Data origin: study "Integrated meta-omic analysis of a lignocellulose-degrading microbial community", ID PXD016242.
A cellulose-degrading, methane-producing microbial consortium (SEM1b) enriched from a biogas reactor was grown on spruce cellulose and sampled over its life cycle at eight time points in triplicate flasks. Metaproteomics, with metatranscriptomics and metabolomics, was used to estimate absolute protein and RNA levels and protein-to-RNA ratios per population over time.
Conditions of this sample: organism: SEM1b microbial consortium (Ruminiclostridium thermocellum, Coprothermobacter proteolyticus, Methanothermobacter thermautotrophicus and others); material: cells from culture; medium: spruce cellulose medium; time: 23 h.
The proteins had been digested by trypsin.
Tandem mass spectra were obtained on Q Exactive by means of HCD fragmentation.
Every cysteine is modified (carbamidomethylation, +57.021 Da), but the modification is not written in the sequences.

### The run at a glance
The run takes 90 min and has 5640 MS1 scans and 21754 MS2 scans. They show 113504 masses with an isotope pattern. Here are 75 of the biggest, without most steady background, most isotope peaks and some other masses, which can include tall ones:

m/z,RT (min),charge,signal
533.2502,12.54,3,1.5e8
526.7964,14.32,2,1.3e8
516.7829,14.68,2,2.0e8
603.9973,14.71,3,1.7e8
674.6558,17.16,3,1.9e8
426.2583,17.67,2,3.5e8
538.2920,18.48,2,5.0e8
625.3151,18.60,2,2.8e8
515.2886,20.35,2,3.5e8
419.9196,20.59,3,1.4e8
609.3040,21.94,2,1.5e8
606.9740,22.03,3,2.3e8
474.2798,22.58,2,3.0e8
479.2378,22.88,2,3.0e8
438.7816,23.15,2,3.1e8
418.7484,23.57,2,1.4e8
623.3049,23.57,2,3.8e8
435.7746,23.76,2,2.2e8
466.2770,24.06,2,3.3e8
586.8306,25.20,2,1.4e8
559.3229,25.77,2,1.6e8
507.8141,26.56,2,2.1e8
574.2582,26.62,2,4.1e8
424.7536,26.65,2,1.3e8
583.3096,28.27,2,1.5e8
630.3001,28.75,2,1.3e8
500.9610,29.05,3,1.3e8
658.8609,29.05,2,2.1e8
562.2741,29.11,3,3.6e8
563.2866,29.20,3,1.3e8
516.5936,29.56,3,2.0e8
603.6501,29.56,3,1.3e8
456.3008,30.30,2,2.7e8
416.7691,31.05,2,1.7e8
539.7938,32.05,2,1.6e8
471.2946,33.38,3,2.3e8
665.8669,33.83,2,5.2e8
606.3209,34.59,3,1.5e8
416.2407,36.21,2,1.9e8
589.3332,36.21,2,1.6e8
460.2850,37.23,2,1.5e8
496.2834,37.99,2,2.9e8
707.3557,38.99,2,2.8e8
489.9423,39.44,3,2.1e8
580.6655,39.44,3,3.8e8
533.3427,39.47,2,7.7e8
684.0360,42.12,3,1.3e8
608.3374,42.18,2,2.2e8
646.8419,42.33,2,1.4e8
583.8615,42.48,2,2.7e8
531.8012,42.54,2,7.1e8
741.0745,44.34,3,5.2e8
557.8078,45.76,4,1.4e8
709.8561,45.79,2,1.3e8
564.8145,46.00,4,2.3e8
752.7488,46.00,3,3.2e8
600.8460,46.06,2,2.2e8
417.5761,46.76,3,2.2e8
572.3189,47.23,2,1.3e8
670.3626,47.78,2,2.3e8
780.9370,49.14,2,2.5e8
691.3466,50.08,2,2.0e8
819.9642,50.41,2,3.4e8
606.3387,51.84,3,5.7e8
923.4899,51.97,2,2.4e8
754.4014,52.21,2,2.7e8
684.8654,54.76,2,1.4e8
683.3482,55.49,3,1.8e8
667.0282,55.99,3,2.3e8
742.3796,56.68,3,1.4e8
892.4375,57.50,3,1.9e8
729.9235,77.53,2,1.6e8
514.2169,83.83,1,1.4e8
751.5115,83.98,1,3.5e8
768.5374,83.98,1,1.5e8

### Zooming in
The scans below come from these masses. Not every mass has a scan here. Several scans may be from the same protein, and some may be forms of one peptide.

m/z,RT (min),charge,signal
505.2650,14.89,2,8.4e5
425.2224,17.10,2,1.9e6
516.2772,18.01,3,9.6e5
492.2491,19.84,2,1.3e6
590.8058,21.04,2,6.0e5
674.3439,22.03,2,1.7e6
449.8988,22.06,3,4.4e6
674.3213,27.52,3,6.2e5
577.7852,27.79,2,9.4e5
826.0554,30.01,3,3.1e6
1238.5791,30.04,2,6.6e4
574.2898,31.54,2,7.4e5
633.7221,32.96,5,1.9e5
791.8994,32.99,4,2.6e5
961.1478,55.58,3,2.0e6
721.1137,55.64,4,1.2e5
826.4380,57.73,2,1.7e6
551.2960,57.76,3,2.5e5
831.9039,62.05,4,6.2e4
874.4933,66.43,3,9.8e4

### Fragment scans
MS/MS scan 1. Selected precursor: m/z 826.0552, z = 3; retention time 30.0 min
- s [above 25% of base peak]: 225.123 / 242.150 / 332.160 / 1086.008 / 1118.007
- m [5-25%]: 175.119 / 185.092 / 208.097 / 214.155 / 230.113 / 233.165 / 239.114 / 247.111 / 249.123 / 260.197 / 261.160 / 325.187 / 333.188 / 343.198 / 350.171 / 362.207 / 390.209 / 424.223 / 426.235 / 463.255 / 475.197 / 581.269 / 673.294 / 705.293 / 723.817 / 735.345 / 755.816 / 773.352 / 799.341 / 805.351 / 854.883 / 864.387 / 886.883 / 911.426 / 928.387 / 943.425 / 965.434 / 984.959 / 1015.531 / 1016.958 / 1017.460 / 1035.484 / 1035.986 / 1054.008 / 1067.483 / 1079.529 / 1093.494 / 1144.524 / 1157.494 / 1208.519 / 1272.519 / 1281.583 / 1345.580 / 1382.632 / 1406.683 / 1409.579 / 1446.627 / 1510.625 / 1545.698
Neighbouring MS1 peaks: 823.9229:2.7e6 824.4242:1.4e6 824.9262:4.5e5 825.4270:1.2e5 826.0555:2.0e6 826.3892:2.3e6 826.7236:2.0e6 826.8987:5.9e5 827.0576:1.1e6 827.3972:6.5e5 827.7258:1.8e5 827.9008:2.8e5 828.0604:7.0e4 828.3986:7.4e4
Call: LQTTFIYVTHDQTEAM[+15.9949]TM[+15.9949]GTR
Match confidence: 99%
Alternative assignments: none
Source protein: Maltodextrin import ATP-binding protein MsmX (msmX, L7VTH6, Thermoclostridium stercorarium)
Ions assigned:
y1+ 175.12
a2+ 214.16
b2-NH3+ 225.12
internal QT 230.11
internal FI-CO 233.17
internal TH 239.11
b2+ 242.15
internal TF 249.12
internal FI 261.16
b3-H2O+ 325.19
internal TTF-H2O 332.16
y3+ 333.19
b3+ 343.20
internal TTF 350.17
internal TFI 362.21
internal FIY 424.22
b4-H2O+ 426.24
internal TTFI 463.26
y5+ 581.27
y12-CH4SO++ 673.29
y12++ 705.29
y13-CH4SO++ 723.82
y7-CH4SO+ 735.35
y13++ 755.82
y14-CH4SO++ 773.35
y7+ 799.34
y14++ 805.35
y15-CH4SO++ 854.88
y8-CH4SO+ 864.39
y15++ 886.88
y16-CH4SO++ 911.43
y8+ 928.39
y16++ 943.43
y9-CH4SO+ 965.43
y17-CH4SO++ 984.96
y17++ 1016.96
y17++ isotope 1017.46
y18-CH4SO++ 1035.48
y18-CH4SO++ isotope 1035.99
y18++ 1067.48
y19-CH4SO++ 1086.01
y10-CH4SO+ 1093.49
y19++ 1118.01
y10+ 1157.49
y11-CH4SO+ 1208.52
y11+ 1272.52
y12-CH4SO+ 1345.58
y12+ 1409.58
y13-CH4SO+ 1446.63
y13+ 1510.63
y14-CH4SO+ 1545.70

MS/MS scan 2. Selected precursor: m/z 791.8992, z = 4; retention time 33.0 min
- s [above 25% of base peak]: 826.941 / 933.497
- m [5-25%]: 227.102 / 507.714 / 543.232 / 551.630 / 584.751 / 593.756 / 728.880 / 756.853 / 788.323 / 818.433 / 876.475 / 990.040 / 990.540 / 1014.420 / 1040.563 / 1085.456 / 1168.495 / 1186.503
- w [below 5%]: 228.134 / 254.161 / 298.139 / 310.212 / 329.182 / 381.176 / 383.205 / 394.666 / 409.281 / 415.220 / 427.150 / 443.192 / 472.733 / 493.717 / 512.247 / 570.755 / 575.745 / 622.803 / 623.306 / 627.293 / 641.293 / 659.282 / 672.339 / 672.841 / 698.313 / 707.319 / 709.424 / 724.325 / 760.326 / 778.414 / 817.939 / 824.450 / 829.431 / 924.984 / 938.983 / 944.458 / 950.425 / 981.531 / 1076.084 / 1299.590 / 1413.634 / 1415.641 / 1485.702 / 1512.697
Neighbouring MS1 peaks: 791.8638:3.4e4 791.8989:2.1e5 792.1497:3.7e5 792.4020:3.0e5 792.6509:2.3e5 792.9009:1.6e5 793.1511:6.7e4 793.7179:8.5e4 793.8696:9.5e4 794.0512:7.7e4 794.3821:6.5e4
Call: RPEEM[+15.9949]EPEATINVPVLVGKDDRYYTAR
Match confidence: 99%
Alternative assignments: none
Source protein: UDP-galactopyranose mutase (glf, B5Y7Q4, Coprothermobacter proteolyticus)
Ions assigned:
internal PE 227.10
internal IN 228.13
b2+ 254.16
internal PEA 298.14
internal PVL 310.21
internal TIN 329.18
b3+ 383.21
b6++ 394.67
internal VPVL 409.28
y6++ 415.22
b7++ 443.19
y7++ 472.73
b8++ 507.71
b4+ 512.25
b9++ 543.23
y14+++ 551.63
b10-H2O++ 584.75
b10++ 593.76
y10++ 622.80
y10++ isotope 623.31
b11-H2O++ 641.29
b5+ 659.28
y11++ 672.34
y11++ isotope 672.84
b12-H2O++ 698.31
b12++ 707.32
b6-CH4SO+ 724.33
y12++ 728.88
b13++ 756.85
a6+ 760.33
y13++ 778.41
b6+ 788.32
y14-H2O++ 817.94
y14-NH3++ 818.43
y14++ 826.94
y6+ 829.43
y15++ 876.48
y16-NH3++ 924.98
y16++ 933.50
y7+ 944.46
b8-CH4SO+ 950.43
y17-NH3++ 981.53
y17++ 990.04
y17++ isotope 990.54
b8+ 1014.42
y18++ 1040.56
y19++ 1076.08
b9+ 1085.46
b10-H2O+ 1168.50
b10+ 1186.50
b11+ 1299.59
b12+ 1413.63
b13+ 1512.70

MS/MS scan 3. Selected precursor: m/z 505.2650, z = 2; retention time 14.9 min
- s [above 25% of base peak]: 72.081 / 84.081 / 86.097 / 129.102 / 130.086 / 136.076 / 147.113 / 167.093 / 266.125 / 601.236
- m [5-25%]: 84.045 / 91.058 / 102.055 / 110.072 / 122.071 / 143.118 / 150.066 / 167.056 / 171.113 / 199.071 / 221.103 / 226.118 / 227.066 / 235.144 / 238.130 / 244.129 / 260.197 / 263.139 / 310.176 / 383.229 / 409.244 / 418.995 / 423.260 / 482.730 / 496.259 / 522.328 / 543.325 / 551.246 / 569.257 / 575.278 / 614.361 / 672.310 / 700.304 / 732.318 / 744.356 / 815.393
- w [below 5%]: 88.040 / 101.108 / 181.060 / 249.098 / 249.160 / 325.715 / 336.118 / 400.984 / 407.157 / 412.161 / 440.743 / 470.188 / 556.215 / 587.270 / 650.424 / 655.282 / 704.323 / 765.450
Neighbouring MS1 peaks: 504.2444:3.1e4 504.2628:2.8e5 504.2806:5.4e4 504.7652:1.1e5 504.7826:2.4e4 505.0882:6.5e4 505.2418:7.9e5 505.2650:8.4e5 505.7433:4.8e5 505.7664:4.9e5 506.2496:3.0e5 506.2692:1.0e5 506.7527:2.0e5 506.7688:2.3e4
Call: EDDKVYLK
Match confidence: 99%
Alternative assignments: none
Source protein: Maltodextrin import ATP-binding protein MsmX (msmX, L7VTH6, Thermoclostridium stercorarium)
Ions assigned:
immonium V 72.08
immonium E-H2O 84.05
immonium K-NH3 84.08
immonium L/I 86.10
immonium D 88.04
immonium K 101.11
a1+ 102.06
y1-H2O+ 129.10
y1-NH3+ 130.09
immonium Y 136.08
y1+ 147.11
b2-H2O+ 227.07
internal VY-CO 235.14
internal DK 244.13
y2+ 260.20
internal VY 263.14
y5++ 325.72
y6++ 383.23
y3+ 423.26
y7++ 440.74
b4-H2O+ 470.19
precursor-H2O++ 496.26
y4+ 522.33
b5-H2O+ 569.26
b5+ 587.27
y5+ 650.42
b6-H2O+ 732.32
y6+ 765.45

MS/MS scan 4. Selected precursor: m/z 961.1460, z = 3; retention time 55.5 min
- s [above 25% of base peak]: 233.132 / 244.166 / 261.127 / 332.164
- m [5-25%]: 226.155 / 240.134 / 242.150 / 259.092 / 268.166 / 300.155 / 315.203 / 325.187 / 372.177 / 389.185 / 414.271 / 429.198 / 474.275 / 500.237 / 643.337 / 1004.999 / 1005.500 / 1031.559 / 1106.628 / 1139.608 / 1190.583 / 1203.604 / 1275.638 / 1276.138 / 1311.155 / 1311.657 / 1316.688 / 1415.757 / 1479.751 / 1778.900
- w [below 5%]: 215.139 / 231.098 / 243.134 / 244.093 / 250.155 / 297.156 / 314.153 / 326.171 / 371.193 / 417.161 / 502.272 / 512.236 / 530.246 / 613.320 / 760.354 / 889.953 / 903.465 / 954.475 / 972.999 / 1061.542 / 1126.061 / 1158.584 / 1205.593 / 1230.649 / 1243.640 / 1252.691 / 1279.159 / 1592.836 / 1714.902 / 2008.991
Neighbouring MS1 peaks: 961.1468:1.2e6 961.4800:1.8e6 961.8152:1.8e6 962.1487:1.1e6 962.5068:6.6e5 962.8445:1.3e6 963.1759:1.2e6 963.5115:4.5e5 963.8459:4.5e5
Call: M[+15.9949]IAGLEEITEGELYIGDKLM[+15.9949]NDVAPK
Match confidence: 99%
Alternative assignments: none
Source protein: Maltodextrin import ATP-binding protein MsmX (msmX, L7VTH6, Thermoclostridium stercorarium)
Ions assigned:
internal IT 215.14
y2-H2O+ 226.16
internal TE 231.10
a2+ 233.13
internal IAG 242.15
internal LE 243.13
y2+ 244.17
internal EE 259.09
b2+ 261.13
b3-CH4SO+ 268.17
internal GLE 300.16
b3-H2O+ 314.15
y3+ 315.20
b4-CH4SO+ 325.19
b3+ 332.16
internal AGLE 371.19
internal LEE 372.18
b4+ 389.19
y4+ 414.27
internal TEGE 417.16
internal GLEE 429.20
a5+ 474.28
b5+ 502.27
y6+ 643.34
b7+ 760.35
y16++ 889.95
y8+ 903.47
y17++ 954.48
y18-CH4SO++ 973.00
y18++ 1005.00
y18++ isotope 1005.50
y9+ 1031.56
y19++ 1061.54
y20++ 1126.06
y11-CH4SO+ 1139.61
y21-CH4SO++ 1158.58
y21++ 1190.58
y11+ 1203.60
y23-CH4SO++ 1243.64
y12-CH4SO+ 1252.69
y23++ 1275.64
y23++ isotope 1276.14
y24-CH4SO++ 1279.16
y24++ 1311.16
y24++ isotope 1311.66
y12+ 1316.69
y13-CH4SO+ 1415.76
y13+ 1479.75
y14+ 1592.84
y16-CH4SO+ 1714.90
y16+ 1778.90
y18+ 2008.99

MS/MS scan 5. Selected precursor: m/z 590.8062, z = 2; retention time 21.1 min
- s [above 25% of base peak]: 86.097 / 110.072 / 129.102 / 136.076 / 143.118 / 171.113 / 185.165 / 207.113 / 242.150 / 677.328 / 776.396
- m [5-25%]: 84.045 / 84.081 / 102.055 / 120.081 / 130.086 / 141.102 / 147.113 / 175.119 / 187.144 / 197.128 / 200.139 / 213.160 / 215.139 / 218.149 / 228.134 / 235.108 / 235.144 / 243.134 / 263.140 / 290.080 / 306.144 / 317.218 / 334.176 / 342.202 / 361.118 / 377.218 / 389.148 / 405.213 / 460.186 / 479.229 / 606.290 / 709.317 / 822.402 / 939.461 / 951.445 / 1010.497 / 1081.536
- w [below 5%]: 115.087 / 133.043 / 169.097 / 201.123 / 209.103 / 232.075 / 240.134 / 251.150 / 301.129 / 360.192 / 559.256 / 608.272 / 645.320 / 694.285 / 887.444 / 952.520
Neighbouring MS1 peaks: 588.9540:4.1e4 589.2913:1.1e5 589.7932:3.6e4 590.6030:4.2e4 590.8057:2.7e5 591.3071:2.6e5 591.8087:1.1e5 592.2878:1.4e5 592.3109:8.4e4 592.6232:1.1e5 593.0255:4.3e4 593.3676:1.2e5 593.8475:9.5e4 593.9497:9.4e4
Call: unassigned

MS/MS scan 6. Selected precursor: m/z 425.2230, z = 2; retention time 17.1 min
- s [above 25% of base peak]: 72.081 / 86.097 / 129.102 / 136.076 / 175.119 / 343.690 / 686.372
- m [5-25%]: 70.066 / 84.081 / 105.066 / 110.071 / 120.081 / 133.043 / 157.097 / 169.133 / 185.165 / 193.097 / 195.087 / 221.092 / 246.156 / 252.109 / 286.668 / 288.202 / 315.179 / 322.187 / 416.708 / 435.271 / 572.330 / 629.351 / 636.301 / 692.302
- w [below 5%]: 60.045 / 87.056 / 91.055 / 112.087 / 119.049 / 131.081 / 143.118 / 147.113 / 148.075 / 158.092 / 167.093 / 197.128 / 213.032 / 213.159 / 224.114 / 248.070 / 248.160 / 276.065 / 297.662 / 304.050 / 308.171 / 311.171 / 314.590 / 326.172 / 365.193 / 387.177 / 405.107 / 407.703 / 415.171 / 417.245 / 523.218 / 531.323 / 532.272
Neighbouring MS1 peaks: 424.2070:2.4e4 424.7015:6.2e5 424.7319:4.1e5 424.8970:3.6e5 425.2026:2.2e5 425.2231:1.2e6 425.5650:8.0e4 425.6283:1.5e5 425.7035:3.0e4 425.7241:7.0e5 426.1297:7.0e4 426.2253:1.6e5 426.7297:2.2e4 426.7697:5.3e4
Call: YGGHLFR
Match confidence: 99%
Alternative assignments: none
Source protein: UDP-galactopyranose mutase (glf, B5Y7Q4, Coprothermobacter proteolyticus)
Ions assigned:
immonium L/I 86.10
immonium H 110.07
immonium R-NH3 112.09
immonium F 120.08
immonium Y 136.08
y1-NH3+ 158.09
internal GH-CO 167.09
y1+ 175.12
a2+ 193.10
internal GH 195.09
b2+ 221.09
internal GGH 252.11
y4++ 286.67
internal GHL 308.17
y5++ 315.18
y2+ 322.19
y6++ 343.69
internal GGHL 365.19
a4+ 387.18
b4+ 415.17
precursor-NH3++ 416.71
y3+ 435.27
y4+ 572.33
y5+ 629.35
y6+ 686.37

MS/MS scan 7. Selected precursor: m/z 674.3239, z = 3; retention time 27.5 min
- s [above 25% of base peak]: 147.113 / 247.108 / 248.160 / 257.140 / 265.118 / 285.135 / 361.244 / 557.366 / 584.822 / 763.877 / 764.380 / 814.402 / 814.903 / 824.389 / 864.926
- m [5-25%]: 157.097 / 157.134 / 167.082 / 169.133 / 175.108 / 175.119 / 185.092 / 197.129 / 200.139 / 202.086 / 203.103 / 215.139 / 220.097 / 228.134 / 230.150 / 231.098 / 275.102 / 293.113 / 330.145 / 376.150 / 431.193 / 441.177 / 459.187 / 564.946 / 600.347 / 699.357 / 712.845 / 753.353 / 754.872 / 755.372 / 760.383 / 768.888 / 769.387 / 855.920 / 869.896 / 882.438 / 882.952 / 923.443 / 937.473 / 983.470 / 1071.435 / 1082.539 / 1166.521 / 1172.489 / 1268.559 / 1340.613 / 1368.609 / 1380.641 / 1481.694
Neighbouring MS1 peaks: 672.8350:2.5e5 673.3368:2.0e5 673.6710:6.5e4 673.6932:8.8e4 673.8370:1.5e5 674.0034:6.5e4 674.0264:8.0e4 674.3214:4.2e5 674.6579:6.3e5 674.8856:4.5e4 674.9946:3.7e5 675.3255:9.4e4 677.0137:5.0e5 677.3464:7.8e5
Call: EYTTENDERYYPVLTK
Match confidence: 99%
Alternative assignments: none
Source protein: UDP-galactopyranose mutase (glf, B5Y7Q4, Coprothermobacter proteolyticus)
Ions assigned:
y1+ 147.11
internal PV-CO 169.13
internal TT-CO 175.11
internal TT-H2O 185.09
internal PV 197.13
internal TT 203.10
internal LT 215.14
y2-H2O+ 230.15
internal TE 231.10
y2+ 248.16
a2+ 265.12
b2-H2O+ 275.10
b2+ 293.11
y3+ 361.24
b3-H2O+ 376.15
y5+ 557.37
y9++ 584.82
y11++ 699.36
y12-H2O++ 754.87
y12-H2O++ isotope 755.37
y12++ 763.88
y12++ isotope 764.38
y13++ 814.40
y13++ isotope 814.90
y14-H2O++ 855.92
y14++ 864.93
Likely interfering peptide: HITTGEGGAIVTNSEELYK [z=3] - b8+ 753.35, b9+ 824.39, b10+ 937.47, y8+ 983.47, y9+ 1082.54

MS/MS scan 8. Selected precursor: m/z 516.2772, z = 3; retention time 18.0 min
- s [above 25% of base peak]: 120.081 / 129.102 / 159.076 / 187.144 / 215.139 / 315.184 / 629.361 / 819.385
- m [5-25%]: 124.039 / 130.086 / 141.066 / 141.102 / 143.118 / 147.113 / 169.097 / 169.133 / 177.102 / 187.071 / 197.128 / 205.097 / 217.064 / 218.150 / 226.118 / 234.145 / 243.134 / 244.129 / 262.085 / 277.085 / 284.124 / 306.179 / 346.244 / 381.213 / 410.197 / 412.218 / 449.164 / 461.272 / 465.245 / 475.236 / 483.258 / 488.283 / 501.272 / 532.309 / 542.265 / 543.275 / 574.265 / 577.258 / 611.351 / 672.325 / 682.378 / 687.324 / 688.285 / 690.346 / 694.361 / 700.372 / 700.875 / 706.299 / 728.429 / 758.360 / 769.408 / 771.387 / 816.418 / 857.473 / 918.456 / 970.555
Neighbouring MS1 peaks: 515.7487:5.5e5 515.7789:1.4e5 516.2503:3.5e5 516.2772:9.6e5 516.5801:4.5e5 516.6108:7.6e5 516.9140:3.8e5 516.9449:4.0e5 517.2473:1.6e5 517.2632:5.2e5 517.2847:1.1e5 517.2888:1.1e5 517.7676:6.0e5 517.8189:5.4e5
Call: FGEDKLEVPADKAK
Match confidence: 99%
Alternative assignments: none
Source protein: Maltodextrin import ATP-binding protein MsmX (msmX, L7VTH6, Thermoclostridium stercorarium)
Ions assigned:
immonium F 120.08
y1-H2O+ 129.10
y1-NH3+ 130.09
internal PA-CO 141.10
y1+ 147.11
internal GE-CO 159.08
internal PA 169.10
internal VP-CO 169.13
a2+ 177.10
internal GE 187.07
internal VP 197.13
b2+ 205.10
internal LE-CO 215.14
y2+ 218.15
internal LE 243.13
internal DK 244.13
internal PAD 284.12
y6-H2O++ 306.18
y6++ 315.18
y3+ 346.24
b7++ 410.20
internal PADK 412.22
b4+ 449.16
y4+ 461.27
internal PADKA 483.26
y5+ 532.31
b5+ 577.26
y6-H2O+ 611.35
y6+ 629.36
b6+ 690.35
y13++ 700.37
y13++ isotope 700.88
y7+ 728.43
b7+ 819.39
y8+ 857.47
b8+ 918.46
y9+ 970.56

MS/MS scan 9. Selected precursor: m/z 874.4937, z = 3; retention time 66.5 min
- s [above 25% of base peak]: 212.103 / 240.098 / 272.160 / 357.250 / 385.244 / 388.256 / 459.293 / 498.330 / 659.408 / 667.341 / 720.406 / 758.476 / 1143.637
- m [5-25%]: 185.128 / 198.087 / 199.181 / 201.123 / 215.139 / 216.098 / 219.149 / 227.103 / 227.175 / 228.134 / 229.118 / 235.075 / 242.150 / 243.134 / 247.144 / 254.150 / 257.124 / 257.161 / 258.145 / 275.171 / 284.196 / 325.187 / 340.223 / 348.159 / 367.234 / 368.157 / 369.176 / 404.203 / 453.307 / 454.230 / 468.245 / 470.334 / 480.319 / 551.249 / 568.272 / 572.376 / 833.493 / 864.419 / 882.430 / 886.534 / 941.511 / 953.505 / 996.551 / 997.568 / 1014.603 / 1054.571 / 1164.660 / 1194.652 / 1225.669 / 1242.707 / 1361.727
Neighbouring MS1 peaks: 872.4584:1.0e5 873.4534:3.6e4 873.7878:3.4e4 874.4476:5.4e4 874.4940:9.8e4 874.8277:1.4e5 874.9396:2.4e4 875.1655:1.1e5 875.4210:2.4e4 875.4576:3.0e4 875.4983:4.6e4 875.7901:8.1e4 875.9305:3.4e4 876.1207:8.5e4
Call: TGLLLPNLENVNTVEQQVSIALQK
Match confidence: 99%
Alternative assignments: none
Source protein: AMMECR1 domain protein (Cthe_1168, A3DEM1, Acetivibrio thermocellus)
Ions assigned:
internal IA 185.13
internal NT-H2O 198.09
internal LL-CO 199.18
internal TV 201.12
internal PN 212.10
internal LE-CO 215.14
internal NT 216.10
internal LL 227.18
internal NL 228.13
internal VE 229.12
internal LQ 242.15
internal LE 243.13
b3-H2O+ 254.15
internal QQ 257.12
y2-H2O+ 257.16
y2-NH3+ 258.15
b3+ 272.16
y2+ 275.17
internal GLL 284.20
internal LPN 325.19
a4+ 357.25
b4-H2O+ 367.23
b4+ 385.24
y3+ 388.26
internal PNLE 454.23
y4+ 459.29
a5+ 470.33
b5-H2O+ 480.32
b5+ 498.33
internal PNLEN 568.27
y5+ 572.38
y6+ 659.41
internal PNLENV 667.34
y7+ 758.48
y8+ 886.53
y9-NH3+ 997.57
y9+ 1014.60
y10+ 1143.64
b11+ 1164.66
y11-NH3+ 1225.67
y11+ 1242.71

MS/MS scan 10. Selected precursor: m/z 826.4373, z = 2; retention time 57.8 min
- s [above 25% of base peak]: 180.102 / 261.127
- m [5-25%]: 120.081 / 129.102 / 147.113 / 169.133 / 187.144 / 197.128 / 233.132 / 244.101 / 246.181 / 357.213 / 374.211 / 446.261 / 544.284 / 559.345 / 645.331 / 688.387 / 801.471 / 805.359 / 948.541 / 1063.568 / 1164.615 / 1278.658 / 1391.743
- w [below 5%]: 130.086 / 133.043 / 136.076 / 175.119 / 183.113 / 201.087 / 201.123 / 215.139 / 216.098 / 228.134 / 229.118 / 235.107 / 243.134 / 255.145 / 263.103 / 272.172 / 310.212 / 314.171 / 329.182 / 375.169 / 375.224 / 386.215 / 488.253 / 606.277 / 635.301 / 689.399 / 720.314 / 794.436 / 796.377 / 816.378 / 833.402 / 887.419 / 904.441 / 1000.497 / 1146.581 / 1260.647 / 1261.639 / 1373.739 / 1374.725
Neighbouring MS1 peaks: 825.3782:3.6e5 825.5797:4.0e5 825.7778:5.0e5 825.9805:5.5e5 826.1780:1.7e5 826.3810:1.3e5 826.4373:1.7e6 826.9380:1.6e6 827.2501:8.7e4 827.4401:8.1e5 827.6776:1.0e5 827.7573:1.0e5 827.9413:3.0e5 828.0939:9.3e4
Call: LM[+15.9949]LNTDFLELAEVK
Match confidence: 99%
Alternative assignments: none
Source protein: UDP-galactopyranose mutase (glf, B5Y7Q4, Coprothermobacter proteolyticus)
Ions assigned:
immonium F 120.08
y1-H2O+ 129.10
y1-NH3+ 130.09
y1+ 147.11
b2-CH4SO+ 197.13
internal AE 201.09
internal EV-CO 201.12
internal LE-CO 215.14
internal NT 216.10
internal LN 228.13
internal EV 229.12
a2+ 233.13
internal DF-CO 235.11
internal LE 243.13
y2+ 246.18
b2+ 261.13
internal DF 263.10
b3-CH4SO+ 310.21
internal ELA 314.17
internal LNT 329.18
y3-H2O+ 357.21
b3+ 374.21
internal M[+15.9949]LN 375.17
y3+ 375.22
y4+ 446.26
b4+ 488.25
y5+ 559.35
y6+ 688.39
precursor-CH4SO++ 794.44
y7+ 801.47
y8+ 948.54
y9+ 1063.57
y10+ 1164.62
y11-H2O+ 1260.65
y11-NH3+ 1261.64
y11+ 1278.66
y12-H2O+ 1373.74
y12-NH3+ 1374.73
y12+ 1391.74

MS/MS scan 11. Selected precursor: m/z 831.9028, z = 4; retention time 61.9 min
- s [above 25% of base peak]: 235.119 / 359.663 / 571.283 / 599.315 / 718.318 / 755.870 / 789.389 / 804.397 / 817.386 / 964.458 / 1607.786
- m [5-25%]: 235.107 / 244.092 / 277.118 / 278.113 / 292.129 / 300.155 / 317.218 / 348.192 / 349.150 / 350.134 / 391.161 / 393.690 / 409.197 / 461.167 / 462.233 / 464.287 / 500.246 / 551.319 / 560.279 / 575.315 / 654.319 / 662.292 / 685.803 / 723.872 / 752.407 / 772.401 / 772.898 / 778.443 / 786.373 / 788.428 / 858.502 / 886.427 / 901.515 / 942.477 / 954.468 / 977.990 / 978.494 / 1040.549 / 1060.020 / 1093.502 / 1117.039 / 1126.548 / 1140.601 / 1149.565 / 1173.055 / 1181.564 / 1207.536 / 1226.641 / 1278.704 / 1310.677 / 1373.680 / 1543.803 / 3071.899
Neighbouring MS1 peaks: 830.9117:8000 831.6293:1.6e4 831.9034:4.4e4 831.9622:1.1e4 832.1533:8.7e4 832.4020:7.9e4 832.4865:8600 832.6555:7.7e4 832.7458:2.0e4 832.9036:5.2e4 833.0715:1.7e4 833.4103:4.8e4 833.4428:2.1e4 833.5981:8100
Call: DRDIAM[+15.9949]VFQ[+0.9840]NYALYPHMTVFDNMAFGLK
Match confidence: 75%
Alternative assignments: DRDIAM[+15.9949]VFQN[+0.9840]YALYPHMTVFDNMAFGLK [10%]
Same sequence; the site is what is uncertain.
Source protein: Maltodextrin import ATP-binding protein MsmX (msmX, L7VTH6, Thermoclostridium stercorarium)
Ions assigned, taking the likeliest candidate:
internal YA 235.11
internal PH 235.12
internal Q[+0.9840]N 244.09
internal FQ[+0.9840] 277.12
internal NY 278.11
internal DIA 300.16
y3+ 317.22
internal YAL 348.19
internal NYA 349.15
b6++ 359.66
internal FQ[+0.9840]N 391.16
b7++ 409.20
internal NYAL 462.23
y4+ 464.29
b4+ 500.25
b5+ 571.28
b6-CH4SO+ 654.32
b11++ 685.80
b6+ 718.32
y13++ 755.87
a7+ 789.39
y14++ 804.40
b7+ 817.39
y16++ 942.48
b8+ 964.46
y17++ 977.99
y17++ isotope 978.49
b9+ 1093.50
b10+ 1207.54
y12+ 1373.68
y14+ 1607.79

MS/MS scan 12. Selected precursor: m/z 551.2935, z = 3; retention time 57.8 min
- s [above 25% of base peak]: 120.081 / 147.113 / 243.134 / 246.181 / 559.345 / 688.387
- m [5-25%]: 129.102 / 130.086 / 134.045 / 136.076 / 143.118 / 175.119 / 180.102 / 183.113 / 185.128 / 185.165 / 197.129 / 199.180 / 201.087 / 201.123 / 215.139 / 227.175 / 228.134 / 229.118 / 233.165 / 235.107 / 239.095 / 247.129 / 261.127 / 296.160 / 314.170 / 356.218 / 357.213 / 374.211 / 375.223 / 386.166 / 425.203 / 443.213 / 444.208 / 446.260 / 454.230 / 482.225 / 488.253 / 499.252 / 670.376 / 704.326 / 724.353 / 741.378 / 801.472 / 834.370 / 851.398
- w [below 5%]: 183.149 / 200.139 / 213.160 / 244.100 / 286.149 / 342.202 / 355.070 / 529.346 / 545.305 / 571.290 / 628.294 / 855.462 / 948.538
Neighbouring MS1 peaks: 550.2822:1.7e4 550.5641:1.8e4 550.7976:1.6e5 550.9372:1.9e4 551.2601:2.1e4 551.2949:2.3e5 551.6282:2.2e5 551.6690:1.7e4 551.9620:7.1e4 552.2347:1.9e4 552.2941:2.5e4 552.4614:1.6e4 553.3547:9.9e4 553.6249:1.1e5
Same neutral mass as scan 10, at another charge and at about the same time. The peaks in common include scan 10's y1+, y2+, y3+, y4+, y5+, y6+, y7+ and y8+.
Call: LM[+15.9949]LNTDFLELAEVK
Match confidence: 99%
Alternative assignments: none
Source protein: UDP-galactopyranose mutase (glf, B5Y7Q4, Coprothermobacter proteolyticus)
Ions assigned:
immonium F 120.08
y1-H2O+ 129.10
y1-NH3+ 130.09
y1+ 147.11
internal LA 185.13
b2-CH4SO+ 197.13
internal LN-CO 200.14
internal AE 201.09
internal EV-CO 201.12
internal LE-CO 215.14
internal LN 228.13
internal EV 229.12
internal LE 243.13
y2+ 246.18
b2+ 261.13
internal ELA-H2O 296.16
internal ELA 314.17
internal LEL 356.22
y3-H2O+ 357.21
b3+ 374.21
y3+ 375.22
internal ELAE 443.21
internal LNTD 444.21
y4+ 446.26
b4+ 488.25
y5+ 559.35
b5-H2O+ 571.29
y6-H2O+ 670.38
y6+ 688.39
b6+ 704.33
y7+ 801.47
b7-NH3+ 834.37
b7+ 851.40
y8+ 948.54

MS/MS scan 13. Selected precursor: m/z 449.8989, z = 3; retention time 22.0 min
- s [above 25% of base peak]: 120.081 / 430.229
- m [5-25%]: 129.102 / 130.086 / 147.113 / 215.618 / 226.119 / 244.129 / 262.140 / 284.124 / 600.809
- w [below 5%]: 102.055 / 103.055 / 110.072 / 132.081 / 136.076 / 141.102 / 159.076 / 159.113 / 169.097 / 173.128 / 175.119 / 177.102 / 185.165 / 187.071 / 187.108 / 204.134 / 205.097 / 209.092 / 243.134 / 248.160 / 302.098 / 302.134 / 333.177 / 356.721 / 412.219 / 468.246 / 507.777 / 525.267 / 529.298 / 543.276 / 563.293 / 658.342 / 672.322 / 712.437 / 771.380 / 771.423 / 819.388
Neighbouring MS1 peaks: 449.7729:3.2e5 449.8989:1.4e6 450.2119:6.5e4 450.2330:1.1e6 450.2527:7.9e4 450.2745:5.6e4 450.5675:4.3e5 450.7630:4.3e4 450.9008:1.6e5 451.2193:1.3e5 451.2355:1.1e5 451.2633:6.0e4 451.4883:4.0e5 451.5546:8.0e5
Against scan 8, this peptide measures about 199.13 Da lighter. The peaks in common include scan 8's b2+, b7+ and y1+. Moved by the same mass, divided by the ion's charge: that scan's y4+ to 262.14 (y2+ here), y5+ to 333.18 (y3+ here), y6+ to 430.23 (y4+ here), y6++ to 215.62 (y4++ here), y7+ to 529.30 (y5+ here).
Call: FGEDKLEVPADK
Match confidence: 99%
Alternative assignments: none
Source protein: Maltodextrin import ATP-binding protein MsmX (msmX, L7VTH6, Thermoclostridium stercorarium)
Ions assigned:
immonium E 102.06
immonium F 120.08
y1-H2O+ 129.10
y1-NH3+ 130.09
internal PA-CO 141.10
y1+ 147.11
internal GE-CO 159.08
internal PA 169.10
a2+ 177.10
internal GE 187.07
b2+ 205.10
y4++ 215.62
internal LE 243.13
y2-H2O+ 244.13
y2+ 262.14
internal PAD 284.12
internal GED 302.10
y3+ 333.18
y4-H2O+ 412.22
y4+ 430.23
y9++ 507.78
y5+ 529.30
y10-H2O++ 563.29
y11++ 600.81
y6+ 658.34
y7+ 771.42
b7+ 819.39

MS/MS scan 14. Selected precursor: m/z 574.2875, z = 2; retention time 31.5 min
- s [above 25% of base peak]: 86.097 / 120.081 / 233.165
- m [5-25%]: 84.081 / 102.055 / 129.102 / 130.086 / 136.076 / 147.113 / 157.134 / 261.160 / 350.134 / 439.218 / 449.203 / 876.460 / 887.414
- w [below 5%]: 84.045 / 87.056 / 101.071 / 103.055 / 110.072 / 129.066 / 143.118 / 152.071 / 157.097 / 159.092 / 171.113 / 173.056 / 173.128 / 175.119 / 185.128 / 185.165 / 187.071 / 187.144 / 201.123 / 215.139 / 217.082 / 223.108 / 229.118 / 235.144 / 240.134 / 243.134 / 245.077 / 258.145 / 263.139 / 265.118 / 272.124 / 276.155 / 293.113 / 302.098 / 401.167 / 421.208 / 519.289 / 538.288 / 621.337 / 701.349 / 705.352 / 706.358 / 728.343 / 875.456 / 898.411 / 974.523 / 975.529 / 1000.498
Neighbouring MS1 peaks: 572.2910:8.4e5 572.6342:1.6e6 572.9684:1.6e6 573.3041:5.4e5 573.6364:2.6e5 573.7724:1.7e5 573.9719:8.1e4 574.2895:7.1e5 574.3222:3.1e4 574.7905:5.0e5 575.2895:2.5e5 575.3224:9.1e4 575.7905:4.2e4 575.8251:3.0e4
Call: FLGEYVYEK
Match confidence: 99%
Alternative assignments: none
Source protein: UDP-galactopyranose mutase (glf, B5Y7Q4, Coprothermobacter proteolyticus)
Ions assigned:
immonium E-H2O 84.05
immonium K-NH3 84.08
immonium L/I 86.10
immonium E 102.06
immonium F 120.08
y1-H2O+ 129.10
y1-NH3+ 130.09
immonium Y 136.08
internal LG-CO 143.12
y1+ 147.11
internal LG 171.11
internal GE 187.07
a2+ 233.17
internal YV-CO 235.14
y2-H2O+ 258.15
b2+ 261.16
internal YV 263.14
internal EY-CO 265.12
y2+ 276.16
internal EY 293.11
internal GEY 350.13
y3-H2O+ 421.21
y3+ 439.22
internal GEYV 449.20
y4+ 538.29
y5+ 701.35
y7+ 887.41
y8+ 1000.50

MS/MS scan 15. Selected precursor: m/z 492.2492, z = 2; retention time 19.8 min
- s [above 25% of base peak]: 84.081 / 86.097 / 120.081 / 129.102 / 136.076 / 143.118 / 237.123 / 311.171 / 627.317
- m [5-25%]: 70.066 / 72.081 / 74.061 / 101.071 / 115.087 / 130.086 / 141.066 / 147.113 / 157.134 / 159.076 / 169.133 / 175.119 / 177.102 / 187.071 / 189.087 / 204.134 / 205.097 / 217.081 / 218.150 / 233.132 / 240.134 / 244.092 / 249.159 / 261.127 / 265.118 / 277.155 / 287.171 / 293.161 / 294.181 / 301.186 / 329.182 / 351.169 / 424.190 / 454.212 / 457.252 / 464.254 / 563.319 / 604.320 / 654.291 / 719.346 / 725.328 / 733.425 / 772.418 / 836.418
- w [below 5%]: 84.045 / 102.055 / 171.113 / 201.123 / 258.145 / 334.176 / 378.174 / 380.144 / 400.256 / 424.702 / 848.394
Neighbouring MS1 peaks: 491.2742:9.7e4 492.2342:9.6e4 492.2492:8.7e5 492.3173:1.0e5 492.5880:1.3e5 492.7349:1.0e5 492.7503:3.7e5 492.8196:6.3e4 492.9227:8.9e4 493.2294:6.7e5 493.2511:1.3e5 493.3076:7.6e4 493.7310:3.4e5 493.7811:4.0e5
Call: ADGIYIM[+15.9949]GK
Match confidence: 99%
Alternative assignments: none
Source protein: UDP-galactopyranose mutase (glf, B5Y7Q4, Coprothermobacter proteolyticus)
Ions assigned:
immonium K-NH3 84.08
immonium L/I 86.10
y1-H2O+ 129.10
y1-NH3+ 130.09
immonium Y 136.08
y1+ 147.11
a2+ 159.08
b2+ 187.07
y2+ 204.13
b3+ 244.09
y3-CH4SO+ 287.17
internal GIY 334.18
y3+ 351.17
y4-CH4SO+ 400.26
internal YIM[+15.9949] 424.19
y4+ 464.25
y5-CH4SO+ 563.32
y5+ 627.32
y7-CH4SO+ 733.43

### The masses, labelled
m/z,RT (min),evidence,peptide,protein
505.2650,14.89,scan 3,EDDKVYLK,msmX
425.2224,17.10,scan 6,YGGHLFR,glf
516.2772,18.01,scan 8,FGEDKLEVPADKAK,msmX
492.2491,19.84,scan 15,ADGIYIM[+15.9949]GK,glf
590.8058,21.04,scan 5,no label,-
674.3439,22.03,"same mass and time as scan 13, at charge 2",FGEDKLEVPADK,msmX
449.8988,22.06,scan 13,FGEDKLEVPADK,msmX
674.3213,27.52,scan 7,EYTTENDERYYPVLTK,glf
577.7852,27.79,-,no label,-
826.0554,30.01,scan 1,LQTTFIYVTHDQTEAM[+15.9949]TM[+15.9949]GTR,msmX
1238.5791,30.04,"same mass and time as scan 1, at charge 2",LQTTFIYVTHDQTEAM[+15.9949]TM[+15.9949]GTR,msmX
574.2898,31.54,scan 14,FLGEYVYEK,glf
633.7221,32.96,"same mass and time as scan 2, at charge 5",RPEEM[+15.9949]EPEATINVPVLVGKDDRYYTAR,glf
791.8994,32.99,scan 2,RPEEM[+15.9949]EPEATINVPVLVGKDDRYYTAR,glf
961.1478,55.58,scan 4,M[+15.9949]IAGLEEITEGELYIGDKLM[+15.9949]NDVAPK,msmX
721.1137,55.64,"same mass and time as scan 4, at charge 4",M[+15.9949]IAGLEEITEGELYIGDKLM[+15.9949]NDVAPK,msmX
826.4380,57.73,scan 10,LM[+15.9949]LNTDFLELAEVK,glf
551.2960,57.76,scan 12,LM[+15.9949]LNTDFLELAEVK,glf
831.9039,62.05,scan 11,DRDIAM[+15.9949]VFQ[+0.9840]NYALYPHMTVFDNMAFGLK (site uncertain),msmX
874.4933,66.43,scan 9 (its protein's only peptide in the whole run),TGLLLPNLENVNTVEQQVSIALQK,AMMECR1 domain protein (A3DEM1) (rests on one peptide)

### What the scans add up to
- Scans 1, 3, 4, 8, 11 and 13: 6 peptides of Maltodextrin import ATP-binding protein MsmX (msmX, L7VTH6, Thermoclostridium stercorarium). These scans cover residues 49-102, 184-204 and 250-271 of its 370 residues.
- Scans 2, 6, 7, 10, 12, 14 and 15: 6 peptides of UDP-galactopyranose mutase (glf, B5Y7Q4, Coprothermobacter proteolyticus). These scans cover residues 55-61, 143-151, 164-190, 214-236 and 316-331 of its 379 residues.